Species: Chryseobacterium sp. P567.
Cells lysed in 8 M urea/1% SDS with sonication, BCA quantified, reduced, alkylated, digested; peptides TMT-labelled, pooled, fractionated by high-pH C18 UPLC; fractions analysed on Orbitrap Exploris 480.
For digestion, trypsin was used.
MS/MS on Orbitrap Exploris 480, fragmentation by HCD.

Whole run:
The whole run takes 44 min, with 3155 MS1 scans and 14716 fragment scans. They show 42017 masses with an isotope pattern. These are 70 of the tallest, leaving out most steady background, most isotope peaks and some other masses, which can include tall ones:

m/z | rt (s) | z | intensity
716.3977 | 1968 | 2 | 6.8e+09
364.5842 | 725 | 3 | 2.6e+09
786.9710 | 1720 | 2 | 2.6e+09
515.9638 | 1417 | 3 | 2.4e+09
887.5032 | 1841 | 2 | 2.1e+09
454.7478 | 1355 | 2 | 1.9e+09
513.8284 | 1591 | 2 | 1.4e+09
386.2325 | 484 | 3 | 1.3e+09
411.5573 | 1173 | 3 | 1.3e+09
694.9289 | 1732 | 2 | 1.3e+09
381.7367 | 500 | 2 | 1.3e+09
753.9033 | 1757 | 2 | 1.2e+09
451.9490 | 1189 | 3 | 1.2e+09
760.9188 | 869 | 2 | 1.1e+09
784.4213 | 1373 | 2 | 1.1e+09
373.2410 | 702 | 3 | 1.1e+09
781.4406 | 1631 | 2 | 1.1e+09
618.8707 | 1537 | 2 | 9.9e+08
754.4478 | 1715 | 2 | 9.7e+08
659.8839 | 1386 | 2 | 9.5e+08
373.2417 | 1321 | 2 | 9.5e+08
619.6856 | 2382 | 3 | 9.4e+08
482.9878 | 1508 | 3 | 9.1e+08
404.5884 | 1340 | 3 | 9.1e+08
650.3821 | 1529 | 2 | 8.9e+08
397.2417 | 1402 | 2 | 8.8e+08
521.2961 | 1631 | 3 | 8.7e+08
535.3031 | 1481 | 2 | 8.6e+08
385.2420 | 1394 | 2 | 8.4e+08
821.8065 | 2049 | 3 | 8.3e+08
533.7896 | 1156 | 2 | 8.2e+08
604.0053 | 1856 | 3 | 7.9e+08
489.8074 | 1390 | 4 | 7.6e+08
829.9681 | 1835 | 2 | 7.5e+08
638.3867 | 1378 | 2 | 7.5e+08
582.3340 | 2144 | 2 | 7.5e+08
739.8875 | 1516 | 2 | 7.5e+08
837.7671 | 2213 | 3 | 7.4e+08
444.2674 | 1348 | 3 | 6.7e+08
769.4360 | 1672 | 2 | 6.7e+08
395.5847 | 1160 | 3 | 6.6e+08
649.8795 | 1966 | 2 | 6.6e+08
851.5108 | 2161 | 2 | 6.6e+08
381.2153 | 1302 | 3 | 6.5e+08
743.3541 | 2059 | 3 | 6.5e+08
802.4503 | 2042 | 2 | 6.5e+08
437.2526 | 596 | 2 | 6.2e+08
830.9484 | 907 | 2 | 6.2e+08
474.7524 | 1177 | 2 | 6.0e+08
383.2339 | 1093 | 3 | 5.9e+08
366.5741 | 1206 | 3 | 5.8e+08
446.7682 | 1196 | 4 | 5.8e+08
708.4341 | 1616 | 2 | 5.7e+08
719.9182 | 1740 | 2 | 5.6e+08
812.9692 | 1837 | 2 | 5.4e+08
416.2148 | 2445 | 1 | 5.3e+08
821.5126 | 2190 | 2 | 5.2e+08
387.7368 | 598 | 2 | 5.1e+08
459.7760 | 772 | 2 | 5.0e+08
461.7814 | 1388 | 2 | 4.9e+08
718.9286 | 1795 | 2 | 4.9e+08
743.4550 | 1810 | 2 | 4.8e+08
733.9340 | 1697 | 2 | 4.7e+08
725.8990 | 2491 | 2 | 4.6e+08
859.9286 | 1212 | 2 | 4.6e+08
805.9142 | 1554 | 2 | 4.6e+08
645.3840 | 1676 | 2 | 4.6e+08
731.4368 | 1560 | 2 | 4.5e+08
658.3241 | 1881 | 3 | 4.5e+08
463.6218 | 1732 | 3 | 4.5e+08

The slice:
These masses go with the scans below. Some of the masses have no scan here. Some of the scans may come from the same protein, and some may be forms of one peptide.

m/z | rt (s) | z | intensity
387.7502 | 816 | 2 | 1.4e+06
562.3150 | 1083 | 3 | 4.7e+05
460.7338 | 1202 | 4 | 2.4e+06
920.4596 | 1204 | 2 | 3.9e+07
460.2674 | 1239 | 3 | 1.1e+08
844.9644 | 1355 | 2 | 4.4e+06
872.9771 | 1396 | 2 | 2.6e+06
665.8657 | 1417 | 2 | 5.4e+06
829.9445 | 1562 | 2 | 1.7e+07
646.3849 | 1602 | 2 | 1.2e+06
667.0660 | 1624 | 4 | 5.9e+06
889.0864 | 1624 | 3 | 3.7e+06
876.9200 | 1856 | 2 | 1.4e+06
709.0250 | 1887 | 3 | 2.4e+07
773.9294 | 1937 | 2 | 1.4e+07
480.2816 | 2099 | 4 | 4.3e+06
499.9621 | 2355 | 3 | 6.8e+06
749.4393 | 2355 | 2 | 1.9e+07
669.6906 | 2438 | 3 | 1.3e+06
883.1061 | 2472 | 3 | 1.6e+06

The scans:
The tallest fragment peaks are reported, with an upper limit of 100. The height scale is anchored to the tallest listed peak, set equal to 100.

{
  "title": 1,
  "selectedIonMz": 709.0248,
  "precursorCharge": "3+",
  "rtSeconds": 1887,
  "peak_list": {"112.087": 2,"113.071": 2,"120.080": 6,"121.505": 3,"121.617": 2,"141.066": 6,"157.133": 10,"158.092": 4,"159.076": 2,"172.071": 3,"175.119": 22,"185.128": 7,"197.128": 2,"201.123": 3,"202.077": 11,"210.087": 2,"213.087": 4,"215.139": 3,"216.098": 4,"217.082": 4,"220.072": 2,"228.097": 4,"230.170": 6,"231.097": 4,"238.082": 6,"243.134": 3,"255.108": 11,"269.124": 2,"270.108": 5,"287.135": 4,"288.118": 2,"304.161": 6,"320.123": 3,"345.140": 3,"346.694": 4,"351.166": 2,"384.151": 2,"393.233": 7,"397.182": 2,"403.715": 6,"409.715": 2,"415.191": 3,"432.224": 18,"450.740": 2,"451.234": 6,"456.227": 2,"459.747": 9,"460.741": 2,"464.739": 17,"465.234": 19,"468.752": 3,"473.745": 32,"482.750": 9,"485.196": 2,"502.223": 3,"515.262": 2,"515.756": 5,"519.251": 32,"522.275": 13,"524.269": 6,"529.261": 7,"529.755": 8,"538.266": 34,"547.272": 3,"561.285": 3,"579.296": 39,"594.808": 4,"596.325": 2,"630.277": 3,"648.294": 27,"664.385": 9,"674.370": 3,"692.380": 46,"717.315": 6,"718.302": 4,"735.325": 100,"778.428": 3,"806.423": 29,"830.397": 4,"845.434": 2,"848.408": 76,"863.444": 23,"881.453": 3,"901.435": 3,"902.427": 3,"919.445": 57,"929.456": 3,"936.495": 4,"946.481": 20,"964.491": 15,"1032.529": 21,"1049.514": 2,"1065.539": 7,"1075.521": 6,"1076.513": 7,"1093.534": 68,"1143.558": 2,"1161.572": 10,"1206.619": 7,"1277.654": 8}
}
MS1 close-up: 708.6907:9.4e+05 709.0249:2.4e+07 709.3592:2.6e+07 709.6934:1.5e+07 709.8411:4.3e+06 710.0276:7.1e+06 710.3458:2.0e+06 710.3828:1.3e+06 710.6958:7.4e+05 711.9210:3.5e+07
Annotated peaks: y_1 +R (175.119); y_2 +E (304.161); y_4 +SQ (519.251); y_5 +E (648.294); y_6 +S (735.325); y_7 +I (848.408); y_8 +A (919.445); y_9 +L (1032.529); y_10 +E (1161.572); b_1 +[TMT6plex]-Y (393.233); b_2 +E (522.275); b_3 +G (579.296); b_4 +L (692.380); b_5 +N (806.423); b_6 +G (863.444); b_7 +T (964.491); b_8 +E (1093.534); b_9 +L (1206.619); b_10 +A (1277.654); y_1-NH3 (158.092); y_2-NH3 (287.135); y_3-NH3 (415.191); y_4-NH3 (502.223); y_5-H2O (630.277); y_6-H2O (717.315); y_6-NH3 (718.302); y_7-H2O (830.397); y_8-H2O (901.435); y_8-NH3 (902.427); y_10-H2O (1143.558); b_3-H2O (561.285); b_4-H2O (674.370); b_6-H2O (845.434); b_7-H2O (946.481); b_8-H2O (1075.521); b_8-NH3 (1076.513); a_4 (664.385); a_5 (778.428); a_7 (936.495); a_8 (1065.539); int GT-H2O (141.066); int LA-CO (157.133); int GT (159.076); int NG (172.071); int LA (185.128); int IS (201.123); int TE-H2O (213.087); int EL-CO (215.139); int SQ (216.098); int SE (217.082); int TE (231.097); int EL (243.134); int GTE-H2O (270.108); int GTE (288.118); int ESQ (345.140); imm(R-NH3) (112.087); tag ion (230.170)
Peptide: [TMT6plex]-YEGLNGTELAISESQER (firm, 99%)

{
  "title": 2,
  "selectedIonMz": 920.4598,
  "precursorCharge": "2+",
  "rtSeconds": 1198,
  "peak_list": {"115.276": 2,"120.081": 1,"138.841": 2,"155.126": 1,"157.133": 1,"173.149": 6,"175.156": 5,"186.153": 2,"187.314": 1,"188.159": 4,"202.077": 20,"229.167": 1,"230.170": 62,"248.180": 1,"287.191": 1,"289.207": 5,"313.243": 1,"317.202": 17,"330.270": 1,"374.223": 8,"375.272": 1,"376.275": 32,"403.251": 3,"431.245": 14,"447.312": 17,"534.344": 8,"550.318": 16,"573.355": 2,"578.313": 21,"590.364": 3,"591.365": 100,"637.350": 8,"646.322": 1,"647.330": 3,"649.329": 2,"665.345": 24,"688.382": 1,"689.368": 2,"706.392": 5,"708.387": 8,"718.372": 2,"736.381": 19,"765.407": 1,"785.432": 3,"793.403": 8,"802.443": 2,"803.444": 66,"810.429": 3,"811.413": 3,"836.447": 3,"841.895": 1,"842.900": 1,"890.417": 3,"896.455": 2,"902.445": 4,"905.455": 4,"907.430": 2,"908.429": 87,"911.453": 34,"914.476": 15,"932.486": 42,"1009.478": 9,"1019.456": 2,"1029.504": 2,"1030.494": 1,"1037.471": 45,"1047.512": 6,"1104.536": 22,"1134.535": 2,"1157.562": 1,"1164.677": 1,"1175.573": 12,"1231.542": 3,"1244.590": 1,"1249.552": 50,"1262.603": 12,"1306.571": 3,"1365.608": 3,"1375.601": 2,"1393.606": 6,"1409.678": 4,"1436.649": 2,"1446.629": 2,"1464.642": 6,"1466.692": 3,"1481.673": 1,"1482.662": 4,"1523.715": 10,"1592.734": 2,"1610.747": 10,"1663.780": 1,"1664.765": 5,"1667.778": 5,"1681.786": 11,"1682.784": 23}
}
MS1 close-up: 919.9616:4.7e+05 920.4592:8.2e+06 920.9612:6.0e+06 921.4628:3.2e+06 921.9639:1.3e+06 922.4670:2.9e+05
Annotated peaks: y_1 +K[TMT6plex] (376.275); y_2 +A (447.312); y_3 +S (534.344); y_4 +G (591.365); y_5 +D (706.392); y_6 +P (803.444); y_7 +E (932.486); y_8 +D (1047.512); y_9 +G (1104.536); y_10 +A (1175.573); y_11 +S (1262.603); y_12 +F (1409.678); y_13 +G (1466.692); y_14 +G (1523.715); b_1 +[TMT6plex]-S (317.202); b_2 +G (374.223); b_3 +G (431.245); b_4 +F (578.313); b_5 +S (665.345); b_6 +A (736.381); b_7 +G (793.403); b_8 +D (908.429); b_9 +E (1037.471); b_10 +P (1134.535); b_11 +D (1249.552); b_12 +G (1306.571); b_13 +S (1393.606); b_14 +A (1464.642); y_4-H2O (573.355); y_5-H2O (688.382); y_5-NH3 (689.368); y_6-H2O (785.432); y_7-H2O (914.476); y_8-H2O (1029.504); y_8-NH3 (1030.494); y_10-H2O (1157.562); y_11-H2O (1244.590); b_5-H2O (647.330); b_6-H2O (718.372); b_8-H2O (890.417); b_9-H2O (1019.456); b_11-H2O (1231.542); b_13-H2O (1375.601); b_14-H2O (1446.629); a_1 (289.207); a_3 (403.251); a_4 (550.318); a_5 (637.350); a_6 (708.387); a_7 (765.407); a_9 (1009.478); a_13 (1365.608); a_14 (1436.649); prec-H2O²⁺ (911.453); imm(F) (120.081); tag ion (230.170)
Peptide: [TMT6plex]-SGGFSAGDEPDGSAK[TMT6plex] (firm, 99%)

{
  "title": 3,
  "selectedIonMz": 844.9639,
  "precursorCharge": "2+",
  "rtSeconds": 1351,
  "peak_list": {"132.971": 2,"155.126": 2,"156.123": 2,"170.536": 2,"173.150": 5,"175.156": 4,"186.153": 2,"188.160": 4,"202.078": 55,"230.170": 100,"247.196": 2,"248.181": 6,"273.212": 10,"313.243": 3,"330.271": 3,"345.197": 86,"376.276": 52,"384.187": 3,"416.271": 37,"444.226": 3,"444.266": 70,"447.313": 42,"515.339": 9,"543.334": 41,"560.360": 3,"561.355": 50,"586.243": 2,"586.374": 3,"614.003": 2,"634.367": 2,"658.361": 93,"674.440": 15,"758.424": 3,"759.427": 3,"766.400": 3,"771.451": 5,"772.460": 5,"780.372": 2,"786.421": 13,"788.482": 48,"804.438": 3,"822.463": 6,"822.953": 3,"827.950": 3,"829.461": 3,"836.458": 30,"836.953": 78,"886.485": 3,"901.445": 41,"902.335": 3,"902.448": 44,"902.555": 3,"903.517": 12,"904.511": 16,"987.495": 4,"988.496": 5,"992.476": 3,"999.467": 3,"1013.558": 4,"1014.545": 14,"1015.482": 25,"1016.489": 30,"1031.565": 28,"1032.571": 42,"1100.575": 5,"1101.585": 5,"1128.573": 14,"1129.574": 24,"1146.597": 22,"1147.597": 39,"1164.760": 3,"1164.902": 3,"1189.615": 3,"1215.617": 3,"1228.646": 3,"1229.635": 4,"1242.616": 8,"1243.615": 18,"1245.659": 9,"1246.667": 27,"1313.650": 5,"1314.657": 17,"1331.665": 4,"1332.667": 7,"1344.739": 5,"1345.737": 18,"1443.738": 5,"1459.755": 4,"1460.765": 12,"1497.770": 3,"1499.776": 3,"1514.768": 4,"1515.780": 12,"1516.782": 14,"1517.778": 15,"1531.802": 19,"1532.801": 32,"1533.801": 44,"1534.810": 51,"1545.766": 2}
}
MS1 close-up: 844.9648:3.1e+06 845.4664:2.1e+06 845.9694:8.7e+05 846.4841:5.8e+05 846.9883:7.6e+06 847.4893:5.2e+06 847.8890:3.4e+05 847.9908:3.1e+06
Annotated peaks: y_1 +K[TMT6plex] (376.276); y_2 +A (447.313); y_3 +N (561.355); y_4 +I (674.440); y_5 +N (788.482); y_6 +D (903.517); y_7 +Q (1031.565); y_8 +D (1146.597); y_9 +V (1245.659); y_10 +V (1344.739); b_1 +[TMT6plex]-D (345.197); b_2 +V (444.266); b_3 +V (543.334); b_4 +D (658.361); b_5 +Q (786.421); b_6 +D (901.445); b_7 +N (1015.482); b_8 +I (1128.573); b_9 +N (1242.616); b_10 +A (1313.650); y_5-NH3 (771.451); y_6-NH3 (886.485); y_7-H2O (1013.558); y_7-NH3 (1014.545); y_8-NH3 (1129.574); y_9-NH3 (1228.646); a_2 (416.271); a_3 (515.339); a_5 (758.424); a_7 (987.495); a_8 (1100.575); prec-NH3²⁺ (836.458); tag ion (230.170); b_6 13C (902.448); b_7 13C (1016.489); a_8 13C (1101.585)
Peptide: [TMT6plex]-DVVDQDNINAK[TMT6plex] (firm, 99%)

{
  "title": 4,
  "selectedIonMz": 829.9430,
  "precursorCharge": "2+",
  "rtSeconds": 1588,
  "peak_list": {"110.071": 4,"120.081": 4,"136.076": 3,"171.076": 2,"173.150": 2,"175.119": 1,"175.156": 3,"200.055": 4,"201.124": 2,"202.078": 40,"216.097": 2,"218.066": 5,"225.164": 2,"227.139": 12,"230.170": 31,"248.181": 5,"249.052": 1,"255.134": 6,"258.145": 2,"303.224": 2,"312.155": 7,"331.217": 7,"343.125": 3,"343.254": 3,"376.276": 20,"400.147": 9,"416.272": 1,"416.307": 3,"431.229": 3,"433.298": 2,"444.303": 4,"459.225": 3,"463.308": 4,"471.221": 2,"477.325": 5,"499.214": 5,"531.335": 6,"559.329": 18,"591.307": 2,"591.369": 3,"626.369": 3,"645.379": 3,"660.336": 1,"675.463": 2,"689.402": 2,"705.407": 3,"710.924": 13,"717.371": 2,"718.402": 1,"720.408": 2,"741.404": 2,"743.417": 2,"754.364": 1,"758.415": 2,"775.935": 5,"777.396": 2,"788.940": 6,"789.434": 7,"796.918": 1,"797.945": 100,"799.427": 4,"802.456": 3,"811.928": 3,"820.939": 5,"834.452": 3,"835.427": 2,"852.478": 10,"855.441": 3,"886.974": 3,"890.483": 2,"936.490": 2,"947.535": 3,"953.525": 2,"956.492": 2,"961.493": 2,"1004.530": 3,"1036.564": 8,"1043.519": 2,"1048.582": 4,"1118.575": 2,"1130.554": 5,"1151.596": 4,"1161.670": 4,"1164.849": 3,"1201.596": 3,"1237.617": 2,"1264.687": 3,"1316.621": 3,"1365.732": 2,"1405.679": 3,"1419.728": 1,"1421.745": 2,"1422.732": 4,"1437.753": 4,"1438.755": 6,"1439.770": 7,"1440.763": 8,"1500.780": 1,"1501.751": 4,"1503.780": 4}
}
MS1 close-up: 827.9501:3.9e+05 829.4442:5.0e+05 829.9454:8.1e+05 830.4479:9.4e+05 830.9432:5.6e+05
Annotated peaks: y_1 +K[TMT6plex] (376.276); y_2 +T (477.325); y_3 +N (591.369); y_4 +N (705.407); y_5 +F (852.478); y_6 +T (953.525); b_1 +[TMT6plex]-T (331.217); b_2 +L (444.303); b_3 +D (559.329); y_6-NH3 (936.490); y_7-CH4SO (1036.564); y_8-CH4SO (1151.596); b_5-CH4SO (743.417); b_6-CH4SO (890.483); b_7-CH4SO (1004.530); a_1 (303.224); a_2 (416.307); a_3 (531.335); prec-CH4SO²⁺ (797.945); prec-H2O²⁺ (820.939); imm(F) (120.081); tag ion (230.170)
Peptide: [TMT6plex]-TLDM[Oxidation]TFNNTK[TMT6plex] (firm, 99%)

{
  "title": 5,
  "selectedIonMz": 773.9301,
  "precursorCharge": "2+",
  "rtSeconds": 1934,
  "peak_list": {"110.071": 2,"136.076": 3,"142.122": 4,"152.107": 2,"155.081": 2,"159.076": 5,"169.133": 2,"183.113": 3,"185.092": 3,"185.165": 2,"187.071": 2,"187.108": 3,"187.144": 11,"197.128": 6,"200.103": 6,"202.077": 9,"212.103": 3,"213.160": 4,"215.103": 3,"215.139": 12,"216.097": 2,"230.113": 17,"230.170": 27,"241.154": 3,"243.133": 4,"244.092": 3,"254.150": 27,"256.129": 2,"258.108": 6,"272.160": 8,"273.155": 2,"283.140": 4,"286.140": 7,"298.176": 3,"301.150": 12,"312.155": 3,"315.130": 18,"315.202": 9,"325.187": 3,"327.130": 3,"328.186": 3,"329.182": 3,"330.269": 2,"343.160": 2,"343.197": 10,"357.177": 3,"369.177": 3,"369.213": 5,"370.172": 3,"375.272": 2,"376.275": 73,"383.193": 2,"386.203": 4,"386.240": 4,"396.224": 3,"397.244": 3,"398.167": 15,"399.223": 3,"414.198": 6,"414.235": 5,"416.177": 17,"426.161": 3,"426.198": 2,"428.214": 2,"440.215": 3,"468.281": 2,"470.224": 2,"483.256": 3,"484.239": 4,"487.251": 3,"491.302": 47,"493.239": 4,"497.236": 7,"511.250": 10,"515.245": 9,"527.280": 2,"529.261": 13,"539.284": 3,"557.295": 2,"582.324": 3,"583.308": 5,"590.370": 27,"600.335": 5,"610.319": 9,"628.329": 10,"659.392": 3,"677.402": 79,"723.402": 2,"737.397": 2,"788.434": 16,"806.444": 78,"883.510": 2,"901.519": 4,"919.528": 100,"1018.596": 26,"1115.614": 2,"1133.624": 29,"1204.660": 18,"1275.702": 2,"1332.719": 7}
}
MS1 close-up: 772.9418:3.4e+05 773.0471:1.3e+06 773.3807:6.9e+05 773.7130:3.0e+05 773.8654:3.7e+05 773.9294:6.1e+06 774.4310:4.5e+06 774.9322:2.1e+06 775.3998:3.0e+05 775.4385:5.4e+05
Annotated peaks: y_1 +K[TMT6plex] (376.275); y_2 +D (491.302); y_3 +V (590.370); y_4 +S (677.402); y_5 +E (806.444); y_6 +L (919.528); y_7 +V (1018.596); y_8 +D (1133.624); y_9 +A (1204.660); y_10 +A (1275.702); y_11 +G (1332.719); b_2 +LT (215.139); b_3 +G (272.160); b_4 +A (343.197); b_5 +A (414.235); b_6 +D (529.261); b_7 +V (628.329); y_4-H2O (659.392); y_5-H2O (788.434); y_6-H2O (901.519); y_8-H2O (1115.614); b_2-H2O (197.128); b_3-H2O (254.150); b_4-H2O (325.187); b_5-H2O (396.224); b_6-H2O (511.250); b_7-H2O (610.319); b_8-H2O (723.402); a_2 (187.144); a_4 (315.202); a_5 (386.240); a_7 (600.335); int TG (159.076); int VL-CO (185.165); int AD (187.071); int SV (187.108); int GAA (200.103); int TGA-H2O (212.103); int VL (213.160); int DV (215.103); int TGA (230.113); int LE (243.133); int AAD (258.108); int ADV (286.140); int TGAA (301.150); int GAAD (315.130); int DVL (328.186); int AADV (357.177); int ADVL (399.223); tag ion (230.170)
Peptide: LTGAADVLESVDK[TMT6plex] (firm, 99%)

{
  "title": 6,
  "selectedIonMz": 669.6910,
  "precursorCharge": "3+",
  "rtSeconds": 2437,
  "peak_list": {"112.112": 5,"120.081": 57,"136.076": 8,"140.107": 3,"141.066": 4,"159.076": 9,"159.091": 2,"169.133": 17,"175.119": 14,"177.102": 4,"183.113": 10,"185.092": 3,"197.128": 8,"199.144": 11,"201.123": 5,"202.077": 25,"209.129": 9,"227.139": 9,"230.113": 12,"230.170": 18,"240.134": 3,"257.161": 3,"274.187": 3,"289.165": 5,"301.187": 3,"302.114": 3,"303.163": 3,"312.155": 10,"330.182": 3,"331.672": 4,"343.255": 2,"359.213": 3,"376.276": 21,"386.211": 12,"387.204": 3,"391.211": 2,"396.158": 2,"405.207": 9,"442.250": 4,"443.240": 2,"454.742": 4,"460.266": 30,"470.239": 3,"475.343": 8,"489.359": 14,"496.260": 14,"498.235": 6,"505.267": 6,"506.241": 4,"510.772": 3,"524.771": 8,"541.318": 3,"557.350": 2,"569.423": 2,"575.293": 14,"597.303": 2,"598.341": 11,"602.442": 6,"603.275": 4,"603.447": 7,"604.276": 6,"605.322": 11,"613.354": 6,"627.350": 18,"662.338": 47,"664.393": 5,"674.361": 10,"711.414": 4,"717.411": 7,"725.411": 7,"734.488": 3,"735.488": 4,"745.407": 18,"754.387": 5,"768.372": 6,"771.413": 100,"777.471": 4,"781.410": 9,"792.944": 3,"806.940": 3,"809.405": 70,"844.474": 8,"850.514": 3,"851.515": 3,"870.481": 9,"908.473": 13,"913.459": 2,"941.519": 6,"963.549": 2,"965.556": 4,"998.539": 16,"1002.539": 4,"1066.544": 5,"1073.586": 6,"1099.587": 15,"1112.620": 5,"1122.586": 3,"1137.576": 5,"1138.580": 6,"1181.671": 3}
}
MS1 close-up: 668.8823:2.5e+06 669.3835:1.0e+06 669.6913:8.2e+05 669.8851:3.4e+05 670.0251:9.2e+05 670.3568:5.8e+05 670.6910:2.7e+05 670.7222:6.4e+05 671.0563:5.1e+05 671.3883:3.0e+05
Annotated peaks: y_1 +R (175.119); y_2 +V (274.187); y_3 +W (460.266); y_4 +D (575.293); y_5 +V (674.361); y_6 +P (771.413); y_6²⁺ (386.211); y_7 +V (870.481); y_8 +A (941.519); y_9 +G (998.539); y_10 +T (1099.587); b_4 (662.338); b_5 +F (809.405); b_6 +V (908.473); b_8 +TG (1066.544); b_9 +A (1137.576); y_2-NH3 (257.161); y_3-NH3 (443.240); y_6-NH3 (754.387); b_2-CH4SO (442.250); b_3-CH4SO (541.318); b_4-CH4SO (598.341); b_5-CH4SO (745.407); b_6-CH4SO (844.474); b_8-CH4SO (1002.539); b_9-CH4SO (1073.586); a_5 (781.410); int TG-H2O (141.066); int TG (159.076); int VP-CO (169.133); int VT-H2O (183.113); int VP (197.128); int VT (201.123); int TGA (230.113); int DW (302.114); int PVD (312.155); int PVDW (498.235); int PVDWV (597.303); imm(F) (120.081); imm(W) (159.091); tag ion (230.170); b_9 13C (1138.580)
Peptide: [TMT6plex]-M[Oxidation]EVGFVTGAVPVDWVR (firm, 99%)

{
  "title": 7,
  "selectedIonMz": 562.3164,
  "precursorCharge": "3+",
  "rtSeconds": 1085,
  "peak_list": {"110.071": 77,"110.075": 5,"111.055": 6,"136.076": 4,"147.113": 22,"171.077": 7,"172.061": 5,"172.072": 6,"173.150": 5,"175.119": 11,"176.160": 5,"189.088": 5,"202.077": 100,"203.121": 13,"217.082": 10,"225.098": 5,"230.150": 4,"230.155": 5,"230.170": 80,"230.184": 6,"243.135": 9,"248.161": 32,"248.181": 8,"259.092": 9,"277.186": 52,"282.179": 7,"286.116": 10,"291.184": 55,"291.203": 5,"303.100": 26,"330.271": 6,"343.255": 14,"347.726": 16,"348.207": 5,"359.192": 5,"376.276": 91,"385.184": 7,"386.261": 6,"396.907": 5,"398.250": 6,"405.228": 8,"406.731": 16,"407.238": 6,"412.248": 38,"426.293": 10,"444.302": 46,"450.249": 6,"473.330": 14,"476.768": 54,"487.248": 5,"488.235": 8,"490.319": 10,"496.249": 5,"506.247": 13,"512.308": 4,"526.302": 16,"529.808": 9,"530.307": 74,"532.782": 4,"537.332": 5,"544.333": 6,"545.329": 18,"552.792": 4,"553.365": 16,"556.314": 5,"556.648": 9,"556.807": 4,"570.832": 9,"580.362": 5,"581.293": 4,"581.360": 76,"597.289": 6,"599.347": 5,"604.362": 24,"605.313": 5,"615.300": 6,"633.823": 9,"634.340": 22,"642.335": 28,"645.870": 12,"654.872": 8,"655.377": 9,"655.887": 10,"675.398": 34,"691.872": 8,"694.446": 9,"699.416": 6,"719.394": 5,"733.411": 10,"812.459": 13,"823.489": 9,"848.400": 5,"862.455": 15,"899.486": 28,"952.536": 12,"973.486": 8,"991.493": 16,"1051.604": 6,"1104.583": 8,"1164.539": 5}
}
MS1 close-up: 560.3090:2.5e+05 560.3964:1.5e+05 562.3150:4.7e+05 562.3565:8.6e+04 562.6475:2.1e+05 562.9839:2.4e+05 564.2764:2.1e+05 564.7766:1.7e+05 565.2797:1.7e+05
Annotated peaks: b_1 +[TMT6plex]-I (343.255); b_2 +T (444.302); b_3 +H (581.360); b_3²⁺ (291.184); b_4 +L (694.446); b_4²⁺ (347.726); b_5 +E (823.489); b_5²⁺ (412.248); b_6 +E (952.536); b_6²⁺ (476.768); b_7 +V (1051.604); b_7²⁺ (526.302); y_2-H2O (259.092); b_2-H2O (426.293); b_3-H2O²⁺ (282.179); a_3 (553.365); prec-H2O³⁺ (556.314); prec-NH3³⁺ (556.648); imm(H) (110.071); tag ion (230.170)
Peptide: [TMT6plex]-ITHLEEVK[TMT6plex]EE (fair, 80%)

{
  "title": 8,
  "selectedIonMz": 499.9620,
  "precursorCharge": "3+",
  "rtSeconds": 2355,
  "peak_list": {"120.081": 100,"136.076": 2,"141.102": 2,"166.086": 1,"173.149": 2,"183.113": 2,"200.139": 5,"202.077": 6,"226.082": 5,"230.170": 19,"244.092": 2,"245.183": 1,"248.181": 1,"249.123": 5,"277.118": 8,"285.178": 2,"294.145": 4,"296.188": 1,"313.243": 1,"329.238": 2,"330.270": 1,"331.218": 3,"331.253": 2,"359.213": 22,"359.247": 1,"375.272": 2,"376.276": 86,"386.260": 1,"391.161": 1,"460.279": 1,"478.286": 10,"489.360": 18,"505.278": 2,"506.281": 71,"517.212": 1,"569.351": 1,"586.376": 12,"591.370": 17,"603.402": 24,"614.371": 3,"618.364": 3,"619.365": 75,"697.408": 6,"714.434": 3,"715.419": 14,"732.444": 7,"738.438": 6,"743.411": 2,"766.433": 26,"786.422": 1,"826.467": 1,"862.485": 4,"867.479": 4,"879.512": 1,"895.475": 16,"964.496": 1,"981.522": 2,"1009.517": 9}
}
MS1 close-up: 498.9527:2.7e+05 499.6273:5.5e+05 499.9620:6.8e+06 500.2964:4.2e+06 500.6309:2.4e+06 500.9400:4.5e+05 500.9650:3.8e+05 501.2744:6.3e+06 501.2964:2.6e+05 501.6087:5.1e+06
Annotated peaks: y_1 +K[TMT6plex] (376.276); y_2 +I (489.360); y_2²⁺ (245.183); y_3 +N (603.402); y_4 +E (732.444); y_5 +F (879.512); b_1 +[TMT6plex]-E (359.213); b_2 +F (506.281); b_3 +I (619.365); b_4 +F (766.433); b_5 +E (895.475); b_6 +N (1009.517); y_1-NH3 (359.247); y_3-NH3 (586.376); y_4-H2O (714.434); y_4-NH3 (715.419); y_5-NH3 (862.485); a_1 (331.218); a_2 (478.286); a_3 (591.370); a_4 (738.438); a_5 (867.479); a_6 (981.522); int EN-H2O (226.082); int EN (244.092); int FE-CO (249.123); int FE (277.118); int FEN (391.161); imm(F) (120.081); tag ion (230.170)
Peptide: [TMT6plex]-EFIFENIK[TMT6plex] (firm, 99%)

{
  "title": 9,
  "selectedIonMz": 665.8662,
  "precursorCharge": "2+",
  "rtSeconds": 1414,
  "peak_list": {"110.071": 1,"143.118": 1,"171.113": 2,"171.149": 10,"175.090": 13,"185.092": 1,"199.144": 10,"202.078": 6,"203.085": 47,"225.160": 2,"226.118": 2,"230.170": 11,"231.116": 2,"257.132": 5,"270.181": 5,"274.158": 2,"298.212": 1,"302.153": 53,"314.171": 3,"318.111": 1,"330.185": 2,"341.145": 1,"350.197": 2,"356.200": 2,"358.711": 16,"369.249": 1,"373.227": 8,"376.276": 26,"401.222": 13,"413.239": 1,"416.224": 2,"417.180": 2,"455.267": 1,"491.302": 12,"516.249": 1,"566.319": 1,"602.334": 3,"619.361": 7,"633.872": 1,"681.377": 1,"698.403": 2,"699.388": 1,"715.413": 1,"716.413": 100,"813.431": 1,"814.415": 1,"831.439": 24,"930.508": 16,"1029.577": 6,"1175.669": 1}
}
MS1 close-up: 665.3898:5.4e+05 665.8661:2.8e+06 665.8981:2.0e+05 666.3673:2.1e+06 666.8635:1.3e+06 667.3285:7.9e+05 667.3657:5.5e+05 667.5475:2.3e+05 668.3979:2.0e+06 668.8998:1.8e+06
Annotated peaks: y_1 +K[TMT6plex] (376.276); y_2 +D (491.302); y_3 +Q (619.361); y_4 +P (716.413); y_5 +D (831.439); y_5²⁺ (416.224); y_6 +V (930.508); y_7 +V (1029.577); b_2 +MA (203.085); b_3 +V (302.153); b_4 +V (401.222); y_3-NH3 (602.334); y_4-H2O (698.403); y_4-NH3 (699.388); y_5-H2O (813.431); y_5-NH3 (814.415); a_2 (175.090); a_3 (274.158); a_4 (373.227); int AV-CO (143.118); int AV (171.113); int VV-CO (171.149); int VV (199.144); int PQ (226.118); int AVV (270.181); int VVV (298.212); int VVD (314.171); int DPQ (341.145); int AVVV (369.249); int VVVD (413.239); tag ion (230.170)
Peptide: MAVVVDPQDK[TMT6plex] (firm, 99%)

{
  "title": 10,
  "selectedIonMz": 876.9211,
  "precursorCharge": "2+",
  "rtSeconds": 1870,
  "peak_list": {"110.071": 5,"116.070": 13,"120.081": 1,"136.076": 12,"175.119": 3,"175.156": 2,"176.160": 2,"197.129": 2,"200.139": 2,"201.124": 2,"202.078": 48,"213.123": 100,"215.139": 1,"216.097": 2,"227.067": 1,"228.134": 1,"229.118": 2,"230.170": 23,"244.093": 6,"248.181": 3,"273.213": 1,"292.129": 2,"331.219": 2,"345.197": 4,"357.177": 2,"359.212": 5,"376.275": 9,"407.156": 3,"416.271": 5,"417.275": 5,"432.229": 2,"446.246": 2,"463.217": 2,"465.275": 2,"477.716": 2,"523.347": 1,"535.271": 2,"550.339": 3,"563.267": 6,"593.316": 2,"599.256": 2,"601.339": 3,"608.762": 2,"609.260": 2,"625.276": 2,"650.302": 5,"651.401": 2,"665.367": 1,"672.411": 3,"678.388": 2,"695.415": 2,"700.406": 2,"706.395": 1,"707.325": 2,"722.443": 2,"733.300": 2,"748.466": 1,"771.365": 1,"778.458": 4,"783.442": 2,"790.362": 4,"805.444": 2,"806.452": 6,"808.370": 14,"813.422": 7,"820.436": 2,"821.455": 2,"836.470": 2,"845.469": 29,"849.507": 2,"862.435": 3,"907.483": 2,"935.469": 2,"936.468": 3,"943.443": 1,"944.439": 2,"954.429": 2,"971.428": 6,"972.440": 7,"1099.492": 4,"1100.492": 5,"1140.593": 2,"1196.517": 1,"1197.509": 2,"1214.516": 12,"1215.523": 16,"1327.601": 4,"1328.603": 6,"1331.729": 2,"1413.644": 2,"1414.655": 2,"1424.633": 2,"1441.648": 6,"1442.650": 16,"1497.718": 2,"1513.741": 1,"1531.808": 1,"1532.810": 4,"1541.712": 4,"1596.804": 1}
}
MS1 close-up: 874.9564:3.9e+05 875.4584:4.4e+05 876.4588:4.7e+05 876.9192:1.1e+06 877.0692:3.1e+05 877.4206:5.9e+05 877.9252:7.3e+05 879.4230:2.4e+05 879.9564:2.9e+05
Annotated peaks: y_1 +P (116.070); y_2 +P (213.123); b_1 +[TMT6plex]-D (345.197); b_2 +S (432.229); b_3 +M (563.267); b_4 +S (650.302); b_5 +G (707.325); b_6 +T (808.370); b_7 +Y (971.428); b_8 +Q (1099.492); b_9 +D (1214.516); b_10 +L (1327.601); b_11 +N (1441.648); b_6-H2O (790.362); b_9-H2O (1196.517); b_11-NH3 (1424.633); a_3 (535.271); a_7 (943.443); a_11 (1413.644); int QDL (357.177); int YQD (407.156); imm(Y) (136.076); tag ion (230.170); b_8 13C (1100.492); b_9 13C (1215.523); b_10 13C (1328.603); a_11 13C (1414.655)
Peptide: [TMT6plex]-DSMSGTYQDLNVPP (firm, 99%)

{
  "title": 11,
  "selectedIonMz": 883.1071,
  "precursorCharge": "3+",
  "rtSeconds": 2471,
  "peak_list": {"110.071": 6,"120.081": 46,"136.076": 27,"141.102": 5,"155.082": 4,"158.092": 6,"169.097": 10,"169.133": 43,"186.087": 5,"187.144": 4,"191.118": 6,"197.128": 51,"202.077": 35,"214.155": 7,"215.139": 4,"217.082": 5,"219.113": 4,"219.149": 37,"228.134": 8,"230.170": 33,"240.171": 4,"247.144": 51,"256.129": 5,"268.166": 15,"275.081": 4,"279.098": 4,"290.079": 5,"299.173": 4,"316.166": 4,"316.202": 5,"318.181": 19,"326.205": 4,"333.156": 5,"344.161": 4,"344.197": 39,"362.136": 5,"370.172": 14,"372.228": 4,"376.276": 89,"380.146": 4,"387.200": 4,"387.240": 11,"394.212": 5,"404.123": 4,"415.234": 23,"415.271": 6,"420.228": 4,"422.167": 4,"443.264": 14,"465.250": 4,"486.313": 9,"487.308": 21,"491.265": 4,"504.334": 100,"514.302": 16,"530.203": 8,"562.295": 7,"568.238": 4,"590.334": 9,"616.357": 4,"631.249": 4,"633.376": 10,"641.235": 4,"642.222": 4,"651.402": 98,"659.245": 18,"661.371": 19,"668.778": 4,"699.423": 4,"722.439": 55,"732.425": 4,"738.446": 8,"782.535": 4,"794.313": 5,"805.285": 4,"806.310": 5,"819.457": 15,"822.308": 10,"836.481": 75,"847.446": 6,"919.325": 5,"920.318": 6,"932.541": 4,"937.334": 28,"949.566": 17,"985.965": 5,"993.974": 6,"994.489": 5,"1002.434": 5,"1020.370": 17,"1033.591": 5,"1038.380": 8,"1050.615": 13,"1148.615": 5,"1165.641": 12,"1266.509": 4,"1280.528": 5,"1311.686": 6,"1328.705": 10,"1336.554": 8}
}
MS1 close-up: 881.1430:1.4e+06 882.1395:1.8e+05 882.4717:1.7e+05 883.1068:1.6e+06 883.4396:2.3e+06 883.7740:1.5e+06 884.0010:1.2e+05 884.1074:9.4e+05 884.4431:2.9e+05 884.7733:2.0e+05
Annotated peaks: y_1 +K[TMT6plex] (376.276); y_2 +Q (504.334); y_3 +F (651.402); y_3²⁺ (326.205); y_4 +A (722.439); y_5 +N (836.481); y_6 +L (949.566); y_7 +T (1050.615); y_8 +D (1165.641); y_9 +Y (1328.705); y_15²⁺ (993.974); b_2 +VF (247.144); b_3 +A (318.181); b_4 +P (415.234); b_5 +V (514.302); b_6 +F (661.371); y_2-NH3 (487.308); y_5-NH3 (819.457); y_6-NH3 (932.541); y_7-NH3 (1033.591); y_8-NH3 (1148.615); y_9-NH3 (1311.686); a_2 (219.149); a_4 (387.240); a_6 (633.376); int AP-CO (141.102); int PG (155.082); int NA-CO (158.092); int AP (169.097); int PV-CO (169.133); int NA (186.087); int TL-CO (187.144); int FA-CO (191.118); int PV (197.128); int TL (215.139); int DT (217.082); int FA (219.113); int LN (228.134); int PGT (256.129); int APV (268.166); int NC[Carbamidomethyl] (275.081); int YD (279.098); int C[Carbamidomethyl]E (290.079); int LNA (299.173); int FAP (316.166); int NAF (333.156); int PVF (344.197); int YDT-H2O (362.136); int PGTN (370.172); int YDT (380.146); int NC[Carbamidomethyl]E (404.123); int PGTNC[Carbamidomethyl] (530.203); int PGTNC[Carbamidomethyl]E (659.245); imm(F) (120.081); imm(Y) (136.076); tag ion (230.170)
Peptide: VFAPVFPGTNC[Carbamidomethyl]EYDTLNAFQK[TMT6plex] (firm, 99%)

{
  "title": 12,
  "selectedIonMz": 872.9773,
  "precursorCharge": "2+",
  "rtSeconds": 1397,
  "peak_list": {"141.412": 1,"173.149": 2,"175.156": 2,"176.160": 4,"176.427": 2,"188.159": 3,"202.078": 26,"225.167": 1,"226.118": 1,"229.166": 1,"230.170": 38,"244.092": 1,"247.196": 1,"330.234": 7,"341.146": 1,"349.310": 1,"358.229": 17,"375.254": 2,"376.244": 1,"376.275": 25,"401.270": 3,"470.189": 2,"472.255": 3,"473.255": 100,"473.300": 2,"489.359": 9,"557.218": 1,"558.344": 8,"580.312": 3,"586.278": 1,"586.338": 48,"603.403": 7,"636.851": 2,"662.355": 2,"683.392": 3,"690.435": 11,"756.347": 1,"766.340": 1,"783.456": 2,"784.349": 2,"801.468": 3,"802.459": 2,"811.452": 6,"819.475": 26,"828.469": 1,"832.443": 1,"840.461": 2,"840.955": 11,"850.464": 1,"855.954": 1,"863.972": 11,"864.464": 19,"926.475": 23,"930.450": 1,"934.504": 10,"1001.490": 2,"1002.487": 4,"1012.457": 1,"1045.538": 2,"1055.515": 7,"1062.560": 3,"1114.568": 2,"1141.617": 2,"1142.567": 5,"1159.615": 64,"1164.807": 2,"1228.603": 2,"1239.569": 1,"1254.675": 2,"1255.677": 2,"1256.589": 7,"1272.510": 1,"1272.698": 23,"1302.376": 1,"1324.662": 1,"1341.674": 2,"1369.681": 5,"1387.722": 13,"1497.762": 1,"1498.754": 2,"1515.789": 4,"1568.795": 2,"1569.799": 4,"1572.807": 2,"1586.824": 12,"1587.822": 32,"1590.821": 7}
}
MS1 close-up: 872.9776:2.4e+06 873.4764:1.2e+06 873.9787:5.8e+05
Annotated peaks: y_1 +K[TMT6plex] (376.275); y_2 +L (489.359); y_3 +N (603.403); y_4 +S (690.435); y_5 +E (819.475); y_6 +D (934.504); y_7 +Q (1062.560); y_8 +P (1159.615); y_8²⁺ (580.312); y_9 +L (1272.698); y_9²⁺ (636.851); y_10 +D (1387.722); b_1 +[TMT6plex]-Q (358.229); b_2 +D (473.255); b_3 +L (586.338); b_4 +P (683.392); b_5 +Q (811.452); b_6 +D (926.475); b_7 +E (1055.515); b_9 +SN (1256.589); b_10 +L (1369.681); y_5-H2O (801.468); y_5-NH3 (802.459); y_7-NH3 (1045.538); y_8-H2O (1141.617); y_9-H2O (1254.675); y_9-NH3 (1255.677); b_9-NH3 (1239.569); a_1 (330.234); a_3 (558.344); a_5 (783.456); a_9 (1228.603); prec-H2O²⁺ (863.972); prec-NH3²⁺ (864.464); int PQ (226.118); int QD (244.092); int PQD (341.146); int PQDE (470.189); int PQDES (557.218); tag ion (230.170)
Peptide: [TMT6plex]-QDLPQDESNLK[TMT6plex] (firm, 99%)

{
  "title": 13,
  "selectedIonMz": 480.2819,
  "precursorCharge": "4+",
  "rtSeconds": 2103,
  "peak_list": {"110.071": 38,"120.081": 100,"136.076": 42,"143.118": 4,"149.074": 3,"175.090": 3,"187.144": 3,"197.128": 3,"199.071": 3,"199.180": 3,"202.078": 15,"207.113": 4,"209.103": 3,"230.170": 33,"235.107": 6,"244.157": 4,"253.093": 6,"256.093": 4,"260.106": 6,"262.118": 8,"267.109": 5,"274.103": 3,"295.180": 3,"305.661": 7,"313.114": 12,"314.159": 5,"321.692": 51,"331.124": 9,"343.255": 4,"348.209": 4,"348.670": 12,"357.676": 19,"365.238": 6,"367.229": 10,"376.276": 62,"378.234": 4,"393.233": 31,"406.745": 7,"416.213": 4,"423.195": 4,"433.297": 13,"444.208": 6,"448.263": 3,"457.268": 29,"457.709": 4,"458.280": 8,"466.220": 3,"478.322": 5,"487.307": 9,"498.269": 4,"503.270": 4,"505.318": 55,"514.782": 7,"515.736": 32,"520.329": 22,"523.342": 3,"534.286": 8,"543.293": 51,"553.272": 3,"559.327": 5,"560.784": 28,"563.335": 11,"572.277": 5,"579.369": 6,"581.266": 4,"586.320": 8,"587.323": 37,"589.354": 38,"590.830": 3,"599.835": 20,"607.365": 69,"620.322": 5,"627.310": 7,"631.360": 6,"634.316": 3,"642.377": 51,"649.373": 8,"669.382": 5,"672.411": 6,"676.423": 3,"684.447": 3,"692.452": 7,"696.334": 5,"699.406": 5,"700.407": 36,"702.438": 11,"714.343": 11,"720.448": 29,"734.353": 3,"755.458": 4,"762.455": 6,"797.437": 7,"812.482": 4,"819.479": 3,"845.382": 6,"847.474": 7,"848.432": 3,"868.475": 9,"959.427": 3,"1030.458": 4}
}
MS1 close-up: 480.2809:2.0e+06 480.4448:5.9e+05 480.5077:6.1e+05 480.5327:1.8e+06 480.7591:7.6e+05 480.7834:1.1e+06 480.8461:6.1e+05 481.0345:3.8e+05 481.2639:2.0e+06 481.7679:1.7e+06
Annotated peaks: y_1 +K[TMT6plex] (376.276); y_2 +E (505.318); y_3 +H (642.377); y_3²⁺ (321.692); y_4 +I (755.458); y_4²⁺ (378.234); y_5 +G (812.482); y_5²⁺ (406.745); y_6²⁺ +T (457.268); y_7²⁺ +D (514.782); y_8²⁺ +G (543.293); y_9²⁺ +I (599.835); b_1 +[TMT6plex]-Y (393.233); b_3 +LT (607.365); b_4 +I (720.448); y_2-H2O (487.307); y_2-H2O²⁺ (244.157); y_6-H2O²⁺ (448.263); y_8-H2O²⁺ (534.286); y_9-H2O²⁺ (590.830); b_3-H2O (589.354); b_4-H2O (702.438); a_1 (365.238); a_2 (478.322); a_3 (579.369); a_4 (692.452); int GDT-H2O (256.093); int HE (267.109); int GDT (274.103); int GDTG (331.124); imm(H) (110.071); imm(Y) (136.076); tag ion (230.170)
Peptide: [TMT6plex]-YLTIIGDTGIHEK[TMT6plex] (firm, 99%)

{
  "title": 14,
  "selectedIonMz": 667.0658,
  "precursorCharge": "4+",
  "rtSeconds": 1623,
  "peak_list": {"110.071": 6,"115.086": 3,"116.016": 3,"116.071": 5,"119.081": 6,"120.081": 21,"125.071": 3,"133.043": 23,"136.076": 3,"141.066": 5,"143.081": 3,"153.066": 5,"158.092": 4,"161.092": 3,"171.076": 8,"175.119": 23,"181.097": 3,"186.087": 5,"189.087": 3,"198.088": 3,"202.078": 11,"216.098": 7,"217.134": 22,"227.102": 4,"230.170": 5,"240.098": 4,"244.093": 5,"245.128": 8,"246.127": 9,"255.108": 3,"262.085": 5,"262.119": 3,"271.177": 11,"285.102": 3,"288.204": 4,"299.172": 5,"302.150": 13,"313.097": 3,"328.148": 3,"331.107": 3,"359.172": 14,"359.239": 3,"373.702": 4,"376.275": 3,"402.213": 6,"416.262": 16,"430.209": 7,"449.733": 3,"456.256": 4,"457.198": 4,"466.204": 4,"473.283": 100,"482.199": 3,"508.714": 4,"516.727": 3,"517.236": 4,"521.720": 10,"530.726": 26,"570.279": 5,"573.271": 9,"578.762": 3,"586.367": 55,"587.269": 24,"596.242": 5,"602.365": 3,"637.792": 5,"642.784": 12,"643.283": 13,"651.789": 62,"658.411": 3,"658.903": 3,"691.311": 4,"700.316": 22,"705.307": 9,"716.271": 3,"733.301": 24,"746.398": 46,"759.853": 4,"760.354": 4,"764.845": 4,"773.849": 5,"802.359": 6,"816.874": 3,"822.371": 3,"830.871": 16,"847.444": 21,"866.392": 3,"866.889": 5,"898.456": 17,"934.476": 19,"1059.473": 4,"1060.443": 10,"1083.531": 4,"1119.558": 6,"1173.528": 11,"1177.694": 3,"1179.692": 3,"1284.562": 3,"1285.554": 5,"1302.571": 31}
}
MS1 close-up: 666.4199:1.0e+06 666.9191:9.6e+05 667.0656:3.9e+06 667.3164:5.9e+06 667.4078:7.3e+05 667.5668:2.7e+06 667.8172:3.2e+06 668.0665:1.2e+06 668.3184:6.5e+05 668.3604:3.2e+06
Annotated peaks: y_1 +R (175.119); y_2 +I (288.204); y_3 +A (359.239); y_4 +G (416.262); y_5 +G (473.283); y_6 +L (586.367); y_7 +C[Carbamidomethyl] (746.398); y_7²⁺ (373.702); y_8 +T (847.444); y_9 +S (934.476); y_12 +GGA (1119.558); b_2 +NE (244.093); b_4 +TH (482.199); b_5 +N (596.242); b_6 +H (733.301); b_8²⁺ +PT (466.204); b_9 +E (1060.443); b_9²⁺ (530.726); b_10 +I (1173.528); b_10²⁺ (587.269); b_11 +E (1302.571); b_11²⁺ (651.789); b_12²⁺ +P (700.316); b_13²⁺ +F (773.849); b_14²⁺ +G (802.359); b_15²⁺ +G (830.871); b_16²⁺ +A (866.392); y_1-NH3 (158.092); y_2-NH3 (271.177); y_5-NH3 (456.256); y_21-H2O²⁺ (1083.531); b_6-NH3 (716.271); b_8-H2O²⁺ (457.198); b_9-H2O²⁺ (521.720); b_11-H2O (1284.562); b_11-NH3 (1285.554); b_11-H2O²⁺ (642.784); b_12-H2O²⁺ (691.311); b_13-H2O²⁺ (764.845); a_2 (216.098); a_6 (705.307); int ST-CO (161.092); int ST-H2O (171.076); int GGA (186.087); int ST (189.087); int PF-CO (217.134); int EP (227.102); int PF (245.128); int TC[Carbamidomethyl] (262.085); int FGG (262.119); int LGGA (299.172); int PFG (302.150); int PTE (328.148); int PFGG (359.172); int PFGGA (430.209); int PTEIE (570.279); imm(H) (110.071); imm(F) (120.081); imm(C(cam)) (133.043); b_11-H2O²⁺ 13C (643.283); b_16²⁺ 13C (866.889)
Peptide: NETHNHPTEIEPFGGASTC[Carbamidomethyl]LGGAIR (firm, 99%)

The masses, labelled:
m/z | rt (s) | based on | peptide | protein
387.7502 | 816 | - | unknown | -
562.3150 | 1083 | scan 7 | [TMT6plex]-ITHLEEVK[TMT6plex]EE (uncertain) | Phosphoribosylformylglycinamidine synthase (A0A411DIW3), if the peptide is right
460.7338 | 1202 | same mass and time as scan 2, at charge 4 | [TMT6plex]-SGGFSAGDEPDGSAK[TMT6plex] | Phosphoribosylformylglycinamidine synthase (A0A411DIW3)
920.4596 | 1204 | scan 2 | [TMT6plex]-SGGFSAGDEPDGSAK[TMT6plex] | Phosphoribosylformylglycinamidine synthase (A0A411DIW3)
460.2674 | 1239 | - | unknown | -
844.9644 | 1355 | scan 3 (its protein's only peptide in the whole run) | [TMT6plex]-DVVDQDNINAK[TMT6plex] | Hsp20/alpha crystallin family protein (A0A411DKW4) (rests on one peptide)
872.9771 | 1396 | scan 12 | [TMT6plex]-QDLPQDESNLK[TMT6plex] | HTH cro/C1-type domain-containing protein (A0A411DNR7)
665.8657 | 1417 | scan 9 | MAVVVDPQDK[TMT6plex] | Phosphoribosylformylglycinamidine synthase (A0A411DIW3)
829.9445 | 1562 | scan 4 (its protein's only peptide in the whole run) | [TMT6plex]-TLDM[Oxidation]TFNNTK[TMT6plex] | C-type lysozyme inhibitor domain-containing protein (A0AAD1DWC0) (rests on one peptide)
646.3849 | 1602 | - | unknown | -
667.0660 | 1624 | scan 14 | NETHNHPTEIEPFGGASTC[Carbamidomethyl]LGGAIR | Phosphoribosylformylglycinamidine synthase (A0A411DIW3)
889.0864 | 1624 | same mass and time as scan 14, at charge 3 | NETHNHPTEIEPFGGASTC[Carbamidomethyl]LGGAIR | Phosphoribosylformylglycinamidine synthase (A0A411DIW3)
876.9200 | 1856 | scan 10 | [TMT6plex]-DSMSGTYQDLNVPP | Phosphoribosylformylglycinamidine synthase (A0A411DIW3)
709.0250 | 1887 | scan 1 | [TMT6plex]-YEGLNGTELAISESQER | Phosphoribosylformylglycinamidine synthase (A0A411DIW3)
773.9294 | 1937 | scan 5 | LTGAADVLESVDK[TMT6plex] | Phosphoribosylformylglycinamidine synthase (A0A411DIW3)
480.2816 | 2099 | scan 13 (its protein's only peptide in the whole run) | [TMT6plex]-YLTIIGDTGIHEK[TMT6plex] | TPM domain-containing protein (A0A411DPE4) (rests on one peptide)
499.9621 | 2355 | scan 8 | [TMT6plex]-EFIFENIK[TMT6plex] | Phosphoribosylformylglycinamidine synthase (A0A411DIW3)
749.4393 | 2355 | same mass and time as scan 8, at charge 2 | [TMT6plex]-EFIFENIK[TMT6plex] | Phosphoribosylformylglycinamidine synthase (A0A411DIW3)
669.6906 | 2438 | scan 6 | [TMT6plex]-M[Oxidation]EVGFVTGAVPVDWVR | Phosphoribosylformylglycinamidine synthase (A0A411DIW3)
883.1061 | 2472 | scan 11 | VFAPVFPGTNC[Carbamidomethyl]EYDTLNAFQK[TMT6plex] | Phosphoribosylformylglycinamidine synthase (A0A411DIW3)

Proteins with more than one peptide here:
- Scans 1, 2, 5, 6, 8, 9, 10, 11 and 14: 9 peptides of Phosphoribosylformylglycinamidine synthase (EU348_03130, A0A411DIW3, Chryseobacterium indologenes). These scans cover residues 313-337, 352-364, 410-425, 526-552, 770-783, 833-840, 972-992 and 1030-1044 of its 1231 residues. Scan 7 may belong here too.